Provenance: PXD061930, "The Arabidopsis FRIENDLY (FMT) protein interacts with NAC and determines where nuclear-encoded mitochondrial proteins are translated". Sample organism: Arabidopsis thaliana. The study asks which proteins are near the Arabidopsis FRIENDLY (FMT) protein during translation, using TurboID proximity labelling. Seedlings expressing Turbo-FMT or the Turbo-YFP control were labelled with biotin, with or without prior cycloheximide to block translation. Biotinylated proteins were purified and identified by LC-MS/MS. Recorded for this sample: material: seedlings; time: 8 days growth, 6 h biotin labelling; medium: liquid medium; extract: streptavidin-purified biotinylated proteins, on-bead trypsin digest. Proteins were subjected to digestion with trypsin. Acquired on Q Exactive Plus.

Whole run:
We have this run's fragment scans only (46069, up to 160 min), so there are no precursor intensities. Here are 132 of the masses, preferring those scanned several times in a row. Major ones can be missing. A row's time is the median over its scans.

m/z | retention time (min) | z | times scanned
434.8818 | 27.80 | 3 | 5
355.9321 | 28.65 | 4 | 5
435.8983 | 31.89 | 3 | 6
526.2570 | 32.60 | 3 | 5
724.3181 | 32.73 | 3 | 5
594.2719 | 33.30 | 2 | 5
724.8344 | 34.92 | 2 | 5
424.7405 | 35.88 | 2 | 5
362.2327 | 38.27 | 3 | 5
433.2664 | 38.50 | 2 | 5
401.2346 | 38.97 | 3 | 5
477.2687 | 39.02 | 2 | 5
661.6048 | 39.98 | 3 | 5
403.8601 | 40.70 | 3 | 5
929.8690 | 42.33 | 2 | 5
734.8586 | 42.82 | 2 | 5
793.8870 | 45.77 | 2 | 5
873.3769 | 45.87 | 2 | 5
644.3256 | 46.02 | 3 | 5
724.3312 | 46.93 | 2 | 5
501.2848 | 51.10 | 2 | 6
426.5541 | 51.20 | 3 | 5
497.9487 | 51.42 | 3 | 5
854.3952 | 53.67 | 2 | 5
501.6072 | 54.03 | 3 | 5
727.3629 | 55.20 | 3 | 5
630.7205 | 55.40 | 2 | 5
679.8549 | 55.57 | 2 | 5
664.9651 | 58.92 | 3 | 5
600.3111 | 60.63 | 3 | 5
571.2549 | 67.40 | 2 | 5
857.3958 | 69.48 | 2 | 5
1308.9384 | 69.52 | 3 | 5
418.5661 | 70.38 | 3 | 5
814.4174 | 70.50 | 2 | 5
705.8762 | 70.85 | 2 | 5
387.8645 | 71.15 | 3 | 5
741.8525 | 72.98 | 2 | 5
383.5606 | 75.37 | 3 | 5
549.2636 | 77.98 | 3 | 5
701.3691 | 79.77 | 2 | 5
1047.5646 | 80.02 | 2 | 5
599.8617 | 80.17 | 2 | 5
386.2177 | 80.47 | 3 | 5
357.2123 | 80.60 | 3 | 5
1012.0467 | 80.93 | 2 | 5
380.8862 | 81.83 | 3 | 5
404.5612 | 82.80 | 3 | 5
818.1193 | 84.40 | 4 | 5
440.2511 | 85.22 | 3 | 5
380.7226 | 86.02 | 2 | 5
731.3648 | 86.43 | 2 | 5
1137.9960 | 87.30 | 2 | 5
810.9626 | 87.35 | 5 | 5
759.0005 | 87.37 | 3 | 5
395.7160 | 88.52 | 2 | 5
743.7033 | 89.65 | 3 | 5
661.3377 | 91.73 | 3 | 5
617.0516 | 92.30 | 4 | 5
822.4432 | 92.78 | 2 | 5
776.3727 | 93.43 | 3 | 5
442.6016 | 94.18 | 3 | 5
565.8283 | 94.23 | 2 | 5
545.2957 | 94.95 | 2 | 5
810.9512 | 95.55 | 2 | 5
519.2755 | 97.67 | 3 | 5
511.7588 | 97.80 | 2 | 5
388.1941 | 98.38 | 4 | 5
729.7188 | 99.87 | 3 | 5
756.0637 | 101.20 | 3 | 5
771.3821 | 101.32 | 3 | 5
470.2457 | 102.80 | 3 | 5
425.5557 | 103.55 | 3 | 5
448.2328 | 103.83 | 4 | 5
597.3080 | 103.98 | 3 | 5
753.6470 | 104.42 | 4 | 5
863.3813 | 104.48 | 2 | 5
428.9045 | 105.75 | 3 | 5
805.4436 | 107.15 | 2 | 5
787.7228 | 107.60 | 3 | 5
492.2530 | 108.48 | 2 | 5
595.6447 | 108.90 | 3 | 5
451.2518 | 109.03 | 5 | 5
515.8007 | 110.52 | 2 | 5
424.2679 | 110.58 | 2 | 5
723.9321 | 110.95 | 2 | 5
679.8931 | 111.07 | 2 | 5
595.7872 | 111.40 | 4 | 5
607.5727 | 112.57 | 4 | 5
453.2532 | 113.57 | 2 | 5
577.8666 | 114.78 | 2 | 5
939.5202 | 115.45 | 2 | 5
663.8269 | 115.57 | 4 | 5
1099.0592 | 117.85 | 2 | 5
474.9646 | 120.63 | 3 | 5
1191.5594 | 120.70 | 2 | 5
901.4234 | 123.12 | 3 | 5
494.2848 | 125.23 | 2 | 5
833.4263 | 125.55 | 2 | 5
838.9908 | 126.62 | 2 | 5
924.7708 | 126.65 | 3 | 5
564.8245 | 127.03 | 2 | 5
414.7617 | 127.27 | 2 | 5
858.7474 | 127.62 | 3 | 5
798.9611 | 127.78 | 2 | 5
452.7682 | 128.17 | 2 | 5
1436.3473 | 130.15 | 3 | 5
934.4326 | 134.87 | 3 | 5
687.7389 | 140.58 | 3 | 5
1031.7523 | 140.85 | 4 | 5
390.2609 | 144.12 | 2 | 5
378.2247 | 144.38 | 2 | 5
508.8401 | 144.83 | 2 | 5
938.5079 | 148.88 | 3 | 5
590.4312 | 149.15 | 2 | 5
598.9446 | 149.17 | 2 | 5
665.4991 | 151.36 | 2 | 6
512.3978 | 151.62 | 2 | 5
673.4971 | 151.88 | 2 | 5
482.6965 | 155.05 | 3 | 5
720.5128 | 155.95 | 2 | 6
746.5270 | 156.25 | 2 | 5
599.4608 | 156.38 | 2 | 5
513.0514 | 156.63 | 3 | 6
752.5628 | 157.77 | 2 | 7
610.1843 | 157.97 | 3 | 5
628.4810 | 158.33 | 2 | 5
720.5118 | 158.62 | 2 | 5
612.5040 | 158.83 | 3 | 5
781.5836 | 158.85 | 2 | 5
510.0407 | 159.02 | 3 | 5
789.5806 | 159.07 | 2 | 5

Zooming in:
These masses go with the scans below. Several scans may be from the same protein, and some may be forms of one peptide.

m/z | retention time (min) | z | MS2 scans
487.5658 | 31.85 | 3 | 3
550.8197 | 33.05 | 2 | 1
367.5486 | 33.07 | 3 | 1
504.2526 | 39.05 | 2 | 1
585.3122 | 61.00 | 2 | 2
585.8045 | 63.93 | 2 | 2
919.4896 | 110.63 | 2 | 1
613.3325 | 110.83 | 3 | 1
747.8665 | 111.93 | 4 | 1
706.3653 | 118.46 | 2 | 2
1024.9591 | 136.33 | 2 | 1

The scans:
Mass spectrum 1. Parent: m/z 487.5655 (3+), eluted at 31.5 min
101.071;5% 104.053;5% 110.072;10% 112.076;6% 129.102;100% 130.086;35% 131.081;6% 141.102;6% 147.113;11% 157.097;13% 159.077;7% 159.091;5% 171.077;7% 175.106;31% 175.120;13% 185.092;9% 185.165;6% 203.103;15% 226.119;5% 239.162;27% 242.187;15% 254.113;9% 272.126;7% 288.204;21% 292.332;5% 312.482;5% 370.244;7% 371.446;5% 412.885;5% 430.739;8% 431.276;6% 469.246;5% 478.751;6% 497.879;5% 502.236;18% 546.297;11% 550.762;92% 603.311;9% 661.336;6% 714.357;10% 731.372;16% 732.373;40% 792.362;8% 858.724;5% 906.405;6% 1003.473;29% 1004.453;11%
Best candidate: TTSAPPNMDDQKR (high, 99%)
Marked peaks: 550.762 y9^2+, 175.106 a2, 1003.473 y8, 502.236 y8^2+, 203.103 b2, 175.120 y1, 546.297 y4, 185.092 b2-H2O, 792.362 y6, 272.126 b3-H2O, 431.276 y3, 906.405 y7, 661.336 y5, 104.053 immonium M, 101.071 immonium Q

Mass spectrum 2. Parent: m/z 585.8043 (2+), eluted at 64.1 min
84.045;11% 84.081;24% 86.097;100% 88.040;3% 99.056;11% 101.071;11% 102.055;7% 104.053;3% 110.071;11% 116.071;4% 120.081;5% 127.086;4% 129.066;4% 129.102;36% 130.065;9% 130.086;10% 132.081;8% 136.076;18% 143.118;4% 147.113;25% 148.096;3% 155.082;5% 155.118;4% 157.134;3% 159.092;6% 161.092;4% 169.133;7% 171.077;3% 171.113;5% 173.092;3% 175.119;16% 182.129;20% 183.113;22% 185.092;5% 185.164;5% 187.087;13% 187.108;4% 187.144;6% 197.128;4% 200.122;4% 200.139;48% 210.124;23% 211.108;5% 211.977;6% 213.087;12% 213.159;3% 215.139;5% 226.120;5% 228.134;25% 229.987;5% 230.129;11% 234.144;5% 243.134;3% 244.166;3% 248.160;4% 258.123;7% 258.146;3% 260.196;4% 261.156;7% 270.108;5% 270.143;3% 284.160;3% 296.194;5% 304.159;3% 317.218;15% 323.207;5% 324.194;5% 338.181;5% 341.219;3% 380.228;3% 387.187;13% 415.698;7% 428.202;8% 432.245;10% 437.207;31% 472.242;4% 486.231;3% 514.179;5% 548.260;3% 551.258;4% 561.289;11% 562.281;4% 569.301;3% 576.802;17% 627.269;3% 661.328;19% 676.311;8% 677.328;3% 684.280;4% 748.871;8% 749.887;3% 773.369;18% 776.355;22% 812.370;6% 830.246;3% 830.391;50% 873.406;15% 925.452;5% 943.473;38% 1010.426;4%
Best candidate: QVIGPDEN[+0.9840]GLK (high, 99%)
Marked peaks: 86.097 immonium L/I, 830.391 y8, 200.139 a2, 943.473 y9, 129.102 y1-H2O, 228.134 b2, 147.113 y1, 84.081 immonium K-NH3, 210.124 b2-H2O, 773.369 y7, 576.802 p-H2O^2+, 317.218 y3, 387.187 y7^2+, 213.087 internal PD, 561.289 y5, 101.071 a1, 84.045 immonium E-H2O, 432.245 y4, 130.086 y1-NH3, 676.311 y6, 415.698 y8^2+, 102.055 immonium E, 323.207 b3-H2O, 185.164 internal VI-CO, 270.108 internal GPD, 185.092 internal PD-CO, 155.082 internal GP, 171.113 internal IG, 211.108 b2-NH3, 324.194 b3-NH3, 514.179 internal PDEN[+0.9840]G, 143.118 internal IG-CO, 260.196 y2, 127.086 internal GP-CO, 472.242 y9^2+, 341.219 b3, 380.228 b4-H2O, 88.040 immonium D, 213.159 internal VI

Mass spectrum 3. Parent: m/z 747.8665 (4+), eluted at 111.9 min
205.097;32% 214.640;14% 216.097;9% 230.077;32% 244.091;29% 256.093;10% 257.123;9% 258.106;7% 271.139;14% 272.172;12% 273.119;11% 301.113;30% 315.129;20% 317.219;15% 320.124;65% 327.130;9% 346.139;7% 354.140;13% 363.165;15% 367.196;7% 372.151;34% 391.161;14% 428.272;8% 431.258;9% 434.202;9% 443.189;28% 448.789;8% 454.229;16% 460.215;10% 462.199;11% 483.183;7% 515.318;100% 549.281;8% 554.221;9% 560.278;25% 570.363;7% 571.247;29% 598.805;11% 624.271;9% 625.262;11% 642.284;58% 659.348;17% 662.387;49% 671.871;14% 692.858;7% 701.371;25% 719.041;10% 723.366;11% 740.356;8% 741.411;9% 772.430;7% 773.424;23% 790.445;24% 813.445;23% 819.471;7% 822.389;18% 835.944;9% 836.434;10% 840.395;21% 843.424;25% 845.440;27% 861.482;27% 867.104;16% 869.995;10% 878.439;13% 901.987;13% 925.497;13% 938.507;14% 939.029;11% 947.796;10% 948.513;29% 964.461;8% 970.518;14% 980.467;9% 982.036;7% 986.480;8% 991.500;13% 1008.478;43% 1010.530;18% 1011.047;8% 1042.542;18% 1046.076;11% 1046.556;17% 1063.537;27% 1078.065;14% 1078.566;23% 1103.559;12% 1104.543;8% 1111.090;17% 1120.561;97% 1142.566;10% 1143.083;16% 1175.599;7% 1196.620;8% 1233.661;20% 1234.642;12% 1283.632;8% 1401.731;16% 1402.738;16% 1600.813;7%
Best candidate: FGDAANEEAGSHLTM[+15.9949]VSTEEILLERPR (high, 99%)
Marked peaks: 320.124 b3, 205.097 b2, 845.440 y14^2+, 1078.566 y19^2+ M+1, 813.445 y14-CH4SO^2+, 1042.542 y18^2+, 363.165 a4, 391.161 b4, 671.871 y11^2+, 970.518 y16^2+, 1078.065 y19^2+, 214.640 y3^2+, 901.987 y15^2+, 272.172 y2, 462.199 b5, 836.434 y14-H2O^2+, 1142.566 y20^2+, 719.041 y19^3+, 947.796 y26^3+, 434.202 a5, 448.789 y7^2+, 428.272 y3
Looks chimeric with: DGGAAAQAPTPAIGDSAQFPTLGK, 3+, precursor 747.71. Ions: 230.077 b3, 301.113 b4, 317.219 y3, 372.151 b5, 443.189 b6, 515.318 y5, 571.247 b7, 642.284 b8, 662.387 y6, 790.445 y7, 861.482 y8, 948.513 y9, 1008.478 b12, 1063.537 y10, 1120.561 y11, 1401.731 y14

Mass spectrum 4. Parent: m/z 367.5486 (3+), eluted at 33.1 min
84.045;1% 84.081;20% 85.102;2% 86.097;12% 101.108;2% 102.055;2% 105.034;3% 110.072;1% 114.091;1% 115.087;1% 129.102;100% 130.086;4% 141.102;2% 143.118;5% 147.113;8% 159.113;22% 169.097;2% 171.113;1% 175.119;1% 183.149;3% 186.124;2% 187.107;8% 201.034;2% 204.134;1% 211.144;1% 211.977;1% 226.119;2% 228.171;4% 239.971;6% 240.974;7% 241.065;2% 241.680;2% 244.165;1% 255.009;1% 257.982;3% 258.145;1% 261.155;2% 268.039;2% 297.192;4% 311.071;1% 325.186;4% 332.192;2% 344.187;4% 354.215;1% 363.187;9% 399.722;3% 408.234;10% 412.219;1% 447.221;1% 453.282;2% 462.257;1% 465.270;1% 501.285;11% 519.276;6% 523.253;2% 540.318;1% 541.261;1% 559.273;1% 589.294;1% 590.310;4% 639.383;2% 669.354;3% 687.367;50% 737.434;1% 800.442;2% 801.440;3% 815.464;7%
Best candidate: VSVKPAGVSEK (high, 99%)
Marked peaks: 129.102 y1-H2O, 687.367 y7, 159.113 a2, 84.081 immonium K-NH3, 501.285 y10^2+, 408.234 y8^2+, 363.187 y3, 147.113 y1, 187.107 b2, 815.464 y8, 519.276 y5, 344.187 y7^2+, 590.310 y6, 325.186 internal PAGV, 297.192 internal KPA, 130.086 y1-NH3, 228.171 internal VK, 399.722 y8-NH3^2+, 669.354 y7-H2O, 102.055 immonium E, 639.383 b7, 169.097 b2-H2O, 226.119 internal PAG, 101.108 immonium K, 412.219 internal PAGVS, 541.261 internal PAGVSE, 84.045 immonium E-H2O, 462.257 y4, 354.215 internal KPAG, 258.145 y2-H2O
Looks chimeric with: LGKPIAADAGGK, 3+, precursor 366.55. Ions: 171.113 b2, 204.134 y2, 261.155 y3, 332.192 y4, 447.221 y5, 589.294 y7

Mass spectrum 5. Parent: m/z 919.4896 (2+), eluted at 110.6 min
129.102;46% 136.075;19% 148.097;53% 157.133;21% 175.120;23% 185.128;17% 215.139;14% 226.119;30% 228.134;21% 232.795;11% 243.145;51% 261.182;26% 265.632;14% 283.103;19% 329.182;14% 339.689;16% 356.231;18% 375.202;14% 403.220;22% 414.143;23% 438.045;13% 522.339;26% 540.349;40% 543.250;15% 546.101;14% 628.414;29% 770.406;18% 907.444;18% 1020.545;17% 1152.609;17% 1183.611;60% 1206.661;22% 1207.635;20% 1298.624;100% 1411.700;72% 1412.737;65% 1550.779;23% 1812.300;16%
Best candidate: AINKLN[+0.9840]GYGYDNLILR (high, 98%)
Marked peaks: 1298.624 y11, 1411.700 y12, 1183.611 y10, 243.145 internal NK, 540.349 b5, 628.414 y5, 522.339 b5-H2O, 175.120 y1, 1550.779 b14, 157.133 a2, 228.134 internal IN, 136.075 immonium Y, 770.406 y13^2+, 185.128 b2

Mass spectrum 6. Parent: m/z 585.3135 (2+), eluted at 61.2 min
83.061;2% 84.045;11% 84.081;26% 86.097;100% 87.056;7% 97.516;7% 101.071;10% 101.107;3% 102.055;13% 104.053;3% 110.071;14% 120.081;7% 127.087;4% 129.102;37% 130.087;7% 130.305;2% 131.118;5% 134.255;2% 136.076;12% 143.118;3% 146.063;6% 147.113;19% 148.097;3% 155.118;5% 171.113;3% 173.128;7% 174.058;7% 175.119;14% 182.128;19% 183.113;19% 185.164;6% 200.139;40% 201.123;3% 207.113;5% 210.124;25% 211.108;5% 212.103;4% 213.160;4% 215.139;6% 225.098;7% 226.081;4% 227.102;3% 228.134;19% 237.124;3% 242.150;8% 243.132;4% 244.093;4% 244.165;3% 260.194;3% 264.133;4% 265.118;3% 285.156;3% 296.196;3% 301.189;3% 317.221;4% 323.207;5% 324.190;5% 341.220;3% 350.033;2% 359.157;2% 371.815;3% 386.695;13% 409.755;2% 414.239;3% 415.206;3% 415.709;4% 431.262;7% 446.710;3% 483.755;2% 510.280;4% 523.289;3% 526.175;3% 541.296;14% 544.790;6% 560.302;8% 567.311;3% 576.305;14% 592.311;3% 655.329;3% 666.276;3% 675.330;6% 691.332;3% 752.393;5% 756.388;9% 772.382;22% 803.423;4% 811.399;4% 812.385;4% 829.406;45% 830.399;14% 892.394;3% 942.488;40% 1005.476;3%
Against scan 2, this peptide measures about 0.98 Da lighter. Shared peaks include that scan's b2, b3, y1, y2 and y3. Shifted by that mass, divided by the ion's charge: that scan's y4 to 431.262, y5 to 560.302, y6 to 675.330, y7 to 772.382, y7^2+ to 386.695.
Best candidate: QVIGPDENGLK (high, 99%)
Marked peaks: 86.097 immonium L/I, 829.406 y8, 942.488 y9, 200.139 a2, 129.102 y1-H2O, 84.081 immonium K-NH3, 210.124 b2-H2O, 772.382 y7, 228.134 b2, 147.113 y1, 576.305 p-H2O^2+, 102.055 immonium E, 386.695 y7^2+, 84.045 immonium E-H2O, 101.071 a1, 560.302 y5, 130.087 y1-NH3, 87.056 immonium N, 431.262 y4, 675.330 y6, 185.164 internal VI-CO, 211.108 b2-NH3, 324.190 b3-NH3, 323.207 b3-H2O, 244.093 internal EN, 226.081 internal EN-H2O, 812.385 y8-NH3, 317.221 y3, 213.160 internal VI, 811.399 y8-H2O, 260.194 y2, 415.206 y8^2+, 143.118 internal IG-CO, 171.113 internal IG, 341.220 b3, 414.239 y4-NH3, 101.107 immonium K, 592.311 b6-H2O, 285.156 internal NGL

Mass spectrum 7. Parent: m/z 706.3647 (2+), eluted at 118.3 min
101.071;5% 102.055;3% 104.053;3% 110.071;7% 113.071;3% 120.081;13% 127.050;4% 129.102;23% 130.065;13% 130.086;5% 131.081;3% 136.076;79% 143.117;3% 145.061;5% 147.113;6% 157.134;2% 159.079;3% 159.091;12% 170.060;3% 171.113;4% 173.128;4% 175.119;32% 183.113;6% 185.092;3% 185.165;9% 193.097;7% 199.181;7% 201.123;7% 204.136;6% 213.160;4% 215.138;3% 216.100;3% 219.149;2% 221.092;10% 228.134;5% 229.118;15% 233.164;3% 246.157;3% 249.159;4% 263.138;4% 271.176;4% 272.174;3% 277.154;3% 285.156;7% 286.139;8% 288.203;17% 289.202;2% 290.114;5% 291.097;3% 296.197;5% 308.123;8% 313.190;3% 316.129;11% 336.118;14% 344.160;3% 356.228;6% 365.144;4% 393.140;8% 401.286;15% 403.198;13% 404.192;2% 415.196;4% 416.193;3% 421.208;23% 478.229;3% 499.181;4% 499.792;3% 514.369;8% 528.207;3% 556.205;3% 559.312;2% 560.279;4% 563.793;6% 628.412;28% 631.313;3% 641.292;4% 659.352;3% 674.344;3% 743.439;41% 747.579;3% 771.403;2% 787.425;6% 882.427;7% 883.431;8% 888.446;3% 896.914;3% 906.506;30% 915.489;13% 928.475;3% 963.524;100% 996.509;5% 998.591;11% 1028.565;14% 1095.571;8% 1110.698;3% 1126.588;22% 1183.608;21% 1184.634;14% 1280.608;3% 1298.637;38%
Against scan 5, the neutral mass is about 426.25 Da lighter. Shared peaks include that scan's y1, y5, y10 and y11.
Best candidate: LN[+0.9840]GYGYDNLILR (high, 99%)
Marked peaks: 963.524 y8, 136.076 immonium Y, 743.439 y6, 1298.637 y11, 175.119 y1, 906.506 y7, 628.412 y5, 1126.588 y9, 1183.608 y10, 288.203 y2, 401.286 y3, 229.118 b2, 336.118 internal N[+0.9840]GY, 221.092 internal GY, 514.369 y4, 286.139 b3, 393.140 internal YDN, 193.097 internal GY-CO, 201.123 a2, 563.793 y9^2+, 228.134 internal NL, 499.181 internal YGYD, 271.176 y2-NH3

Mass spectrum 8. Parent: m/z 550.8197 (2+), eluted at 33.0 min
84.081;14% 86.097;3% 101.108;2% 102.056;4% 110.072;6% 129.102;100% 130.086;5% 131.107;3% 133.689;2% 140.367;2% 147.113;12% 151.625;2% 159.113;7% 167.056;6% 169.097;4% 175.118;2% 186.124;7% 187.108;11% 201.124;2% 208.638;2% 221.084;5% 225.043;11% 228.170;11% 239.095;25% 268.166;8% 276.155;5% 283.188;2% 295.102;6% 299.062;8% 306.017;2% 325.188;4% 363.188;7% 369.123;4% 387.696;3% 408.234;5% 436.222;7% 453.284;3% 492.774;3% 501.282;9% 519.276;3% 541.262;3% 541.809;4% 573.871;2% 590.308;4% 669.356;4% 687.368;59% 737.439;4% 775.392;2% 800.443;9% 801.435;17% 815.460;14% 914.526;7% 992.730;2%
Same neutral mass as scan 4, in a different charge state and at about the same time. The peaks in common include that scan's y1, y3, y5, y6, y7, y8, y8^2+ and y10^2+.
Best candidate: VSVKPAGVSEK (high, 99%)
Marked peaks: 129.102 y1-H2O, 687.368 y7, 84.081 immonium K-NH3, 815.460 y8, 147.113 y1, 187.108 b2, 501.282 y10^2+, 268.166 b3-H2O, 363.188 y3, 914.526 y9, 159.113 a2, 130.086 y1-NH3, 276.155 y2, 408.234 y8^2+, 669.356 y7-H2O, 590.308 y6, 541.809 p-H2O^2+, 169.097 b2-H2O, 325.188 internal PAGV, 102.056 immonium E, 541.262 internal PAGVSE, 519.276 y5, 492.774 y10-NH3^2+, 101.108 immonium K

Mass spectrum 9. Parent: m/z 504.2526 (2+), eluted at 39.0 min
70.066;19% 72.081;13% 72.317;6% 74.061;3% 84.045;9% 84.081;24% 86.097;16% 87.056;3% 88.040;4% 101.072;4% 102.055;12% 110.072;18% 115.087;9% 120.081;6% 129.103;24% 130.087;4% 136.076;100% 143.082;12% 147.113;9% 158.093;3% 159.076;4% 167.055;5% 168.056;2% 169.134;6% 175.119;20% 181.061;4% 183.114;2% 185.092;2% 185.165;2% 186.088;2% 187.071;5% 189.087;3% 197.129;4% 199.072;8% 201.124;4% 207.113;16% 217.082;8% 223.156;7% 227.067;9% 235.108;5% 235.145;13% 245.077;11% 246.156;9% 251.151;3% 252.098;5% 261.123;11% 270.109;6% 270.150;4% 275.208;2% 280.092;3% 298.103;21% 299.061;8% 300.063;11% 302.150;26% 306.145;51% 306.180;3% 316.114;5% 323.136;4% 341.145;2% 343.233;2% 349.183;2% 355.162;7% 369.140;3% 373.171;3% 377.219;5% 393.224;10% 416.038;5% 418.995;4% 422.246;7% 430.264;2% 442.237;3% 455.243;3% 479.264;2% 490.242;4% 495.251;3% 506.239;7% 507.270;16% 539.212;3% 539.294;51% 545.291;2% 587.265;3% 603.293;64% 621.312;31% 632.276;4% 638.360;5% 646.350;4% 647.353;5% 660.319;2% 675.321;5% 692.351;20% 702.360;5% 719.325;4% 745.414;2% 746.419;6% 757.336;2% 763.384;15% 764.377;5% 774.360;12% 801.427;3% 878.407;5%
Best candidate: AAYVPPSM[+15.9949]R (fairly high, 95%)
Marked peaks: 136.076 immonium Y, 603.293 y5, 539.294 y5-CH4SO, 306.145 b3, 302.150 y5^2+, 175.119 y1, 70.066 immonium P, 72.081 immonium V, 143.082 b2, 115.087 a2, 506.239 y4, 638.360 y6-CH4SO, 702.360 y6, 270.150 y5-CH4SO^2+, 801.427 y7-CH4SO, 158.093 y1-NH3, 495.251 p-H2O^2+
Looks chimeric with: EDAANNFAR, 2+, precursor 504.23. Ions: 245.077 b2, 246.156 y2, 316.114 b3, 393.224 y3, 507.270 y4, 621.312 y5, 692.351 y6, 763.384 y7, 878.407 y8

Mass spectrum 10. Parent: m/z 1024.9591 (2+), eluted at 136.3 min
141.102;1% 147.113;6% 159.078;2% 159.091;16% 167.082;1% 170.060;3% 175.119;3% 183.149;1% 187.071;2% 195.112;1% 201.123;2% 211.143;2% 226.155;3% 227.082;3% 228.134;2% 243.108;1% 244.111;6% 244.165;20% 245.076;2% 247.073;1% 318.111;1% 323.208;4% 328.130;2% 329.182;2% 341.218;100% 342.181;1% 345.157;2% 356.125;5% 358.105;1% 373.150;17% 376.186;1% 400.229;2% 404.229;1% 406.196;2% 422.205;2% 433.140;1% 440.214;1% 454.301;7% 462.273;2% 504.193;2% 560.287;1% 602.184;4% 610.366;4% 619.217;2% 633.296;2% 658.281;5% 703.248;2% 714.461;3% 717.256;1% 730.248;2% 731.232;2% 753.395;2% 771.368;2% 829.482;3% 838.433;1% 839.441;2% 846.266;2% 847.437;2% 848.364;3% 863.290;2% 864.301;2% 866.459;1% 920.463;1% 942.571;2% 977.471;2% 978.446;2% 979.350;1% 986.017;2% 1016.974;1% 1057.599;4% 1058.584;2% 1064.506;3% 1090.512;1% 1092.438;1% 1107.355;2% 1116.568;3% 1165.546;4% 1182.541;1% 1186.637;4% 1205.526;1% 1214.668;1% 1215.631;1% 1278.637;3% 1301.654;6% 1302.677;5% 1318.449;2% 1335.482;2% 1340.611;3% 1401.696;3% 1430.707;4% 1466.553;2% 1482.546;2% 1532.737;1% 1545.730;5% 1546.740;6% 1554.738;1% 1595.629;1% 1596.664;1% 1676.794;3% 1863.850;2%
Best candidate: WGEMDEDEDLDFLLPPK (high, 99%)
Marked peaks: 341.218 y3, 244.165 y2, 373.150 b3, 159.091 immonium W, 454.301 y4, 244.111 b2, 1546.740 y13 M+1, 147.113 y1, 1301.654 y11, 1545.730 y13, 323.208 y3-H2O, 1430.707 y12, 1057.599 y9, 1186.637 y10, 714.461 y6, 1676.794 y14, 829.482 y7, 226.155 y2-H2O, 1335.482 b11, 942.571 y8, 619.217 b5, 187.071 internal GE, 730.248 b6-H2O, 211.143 internal LP, 1482.546 b12, 504.193 b4, 864.301 b7 M+1, 863.290 b7, 245.076 internal DE, 345.157 a3, 1107.355 b9, 159.078 internal GE-CO, 183.149 internal LP-CO, 1595.629 b13, 376.186 internal LDF, 433.140 internal GEMD, 247.073 internal MD, 318.111 internal GEM, 195.112 internal PP

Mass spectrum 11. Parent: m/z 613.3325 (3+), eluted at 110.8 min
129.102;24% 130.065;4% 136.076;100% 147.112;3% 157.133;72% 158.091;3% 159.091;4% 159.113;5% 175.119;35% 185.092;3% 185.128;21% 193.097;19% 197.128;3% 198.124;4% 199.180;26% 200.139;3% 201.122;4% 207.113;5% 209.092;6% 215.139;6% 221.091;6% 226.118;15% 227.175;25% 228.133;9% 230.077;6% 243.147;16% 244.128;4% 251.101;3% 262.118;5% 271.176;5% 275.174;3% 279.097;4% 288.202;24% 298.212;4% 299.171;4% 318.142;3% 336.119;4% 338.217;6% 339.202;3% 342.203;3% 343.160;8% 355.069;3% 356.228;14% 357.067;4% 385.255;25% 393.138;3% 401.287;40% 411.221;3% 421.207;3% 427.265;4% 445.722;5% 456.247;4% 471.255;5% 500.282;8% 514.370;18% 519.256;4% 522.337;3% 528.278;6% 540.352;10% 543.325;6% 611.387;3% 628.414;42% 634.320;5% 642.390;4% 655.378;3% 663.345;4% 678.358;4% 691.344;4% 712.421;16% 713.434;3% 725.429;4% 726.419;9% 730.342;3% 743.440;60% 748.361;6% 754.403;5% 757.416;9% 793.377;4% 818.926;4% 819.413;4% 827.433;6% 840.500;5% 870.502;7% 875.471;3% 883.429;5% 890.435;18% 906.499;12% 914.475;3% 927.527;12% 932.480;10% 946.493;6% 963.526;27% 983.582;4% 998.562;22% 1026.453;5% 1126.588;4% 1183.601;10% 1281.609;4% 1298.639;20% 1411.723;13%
The same neutral mass as scan 5, in a different charge state and at about the same time. Recurring here: that scan's b2, b5, y1, y5, y10, y11 and y12.
Best candidate: AINKLN[+0.9840]GYGYDNLILR (high, 99%)
Marked peaks: 136.076 immonium Y, 157.133 a2, 743.440 y6, 628.414 y5, 401.287 y3, 175.119 y1, 963.526 y8, 199.180 internal LI-CO, 227.175 internal LI, 288.202 y2, 185.128 b2, 1298.639 y11, 193.097 internal GY-CO, 514.370 y4, 243.147 internal NK, 356.228 internal INK, 1411.723 y12, 906.499 y7, 1183.601 y10, 540.352 b5, 932.480 b9, 726.419 y6-NH3, 228.133 internal IN, 343.160 internal DNL, 827.433 y14^2+, 230.077 internal DN, 221.091 internal GY, 946.493 y8-NH3, 271.176 a3, 471.255 internal NKLN[+0.9840], 1281.609 y11-NH3, 427.265 b4, 1126.588 y9, 279.097 internal YD, 725.429 y6-H2O, 299.171 b3, 336.119 internal N[+0.9840]GY, 456.247 internal DNLI, 818.926 y14-NH3^2+, 522.337 b5-H2O, 914.475 b9-H2O, 611.387 y5-NH3, 655.378 b6, 158.091 y1-NH3, 251.101 internal YD-CO, 393.138 internal YDN, 200.139 internal IN-CO

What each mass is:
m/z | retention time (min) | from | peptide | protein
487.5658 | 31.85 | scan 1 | TTSAPPNMDDQKR | EIF4G
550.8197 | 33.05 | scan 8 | VSVKPAGVSEK | EIF4G
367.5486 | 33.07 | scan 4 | VSVKPAGVSEK | EIF4G
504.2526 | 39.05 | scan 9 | AAYVPPSM[+15.9949]R | EIF3G1
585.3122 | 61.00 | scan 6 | QVIGPDENGLK | EIF3G1
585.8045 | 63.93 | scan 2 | QVIGPDEN[+0.9840]GLK | EIF3G1
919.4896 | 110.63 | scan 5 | AINKLN[+0.9840]GYGYDNLILR | EIF3G1
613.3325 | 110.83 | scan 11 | AINKLN[+0.9840]GYGYDNLILR | EIF3G1
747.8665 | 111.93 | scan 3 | FGDAANEEAGSHLTM[+15.9949]VSTEEILLERPR | EIF3G1
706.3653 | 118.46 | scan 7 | LN[+0.9840]GYGYDNLILR | EIF3G1
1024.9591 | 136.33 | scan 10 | WGEMDEDEDLDFLLPPK | EIF3G1

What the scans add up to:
- Scans 1, 4 and 8: 2 peptides of Eukaryotic translation initiation factor 4G (EIF4G, Q76E23). These scans cover residues 178-190 and 519-529 of its 1727 residues.
- Scans 2, 3, 5, 6, 7, 9, 10 and 11: 6 peptides of Eukaryotic translation initiation factor 3 subunit G (EIF3G1, F4J6A1). These scans cover residues 14-41, 84-110, 213-221 and 297-312 of its 321 residues.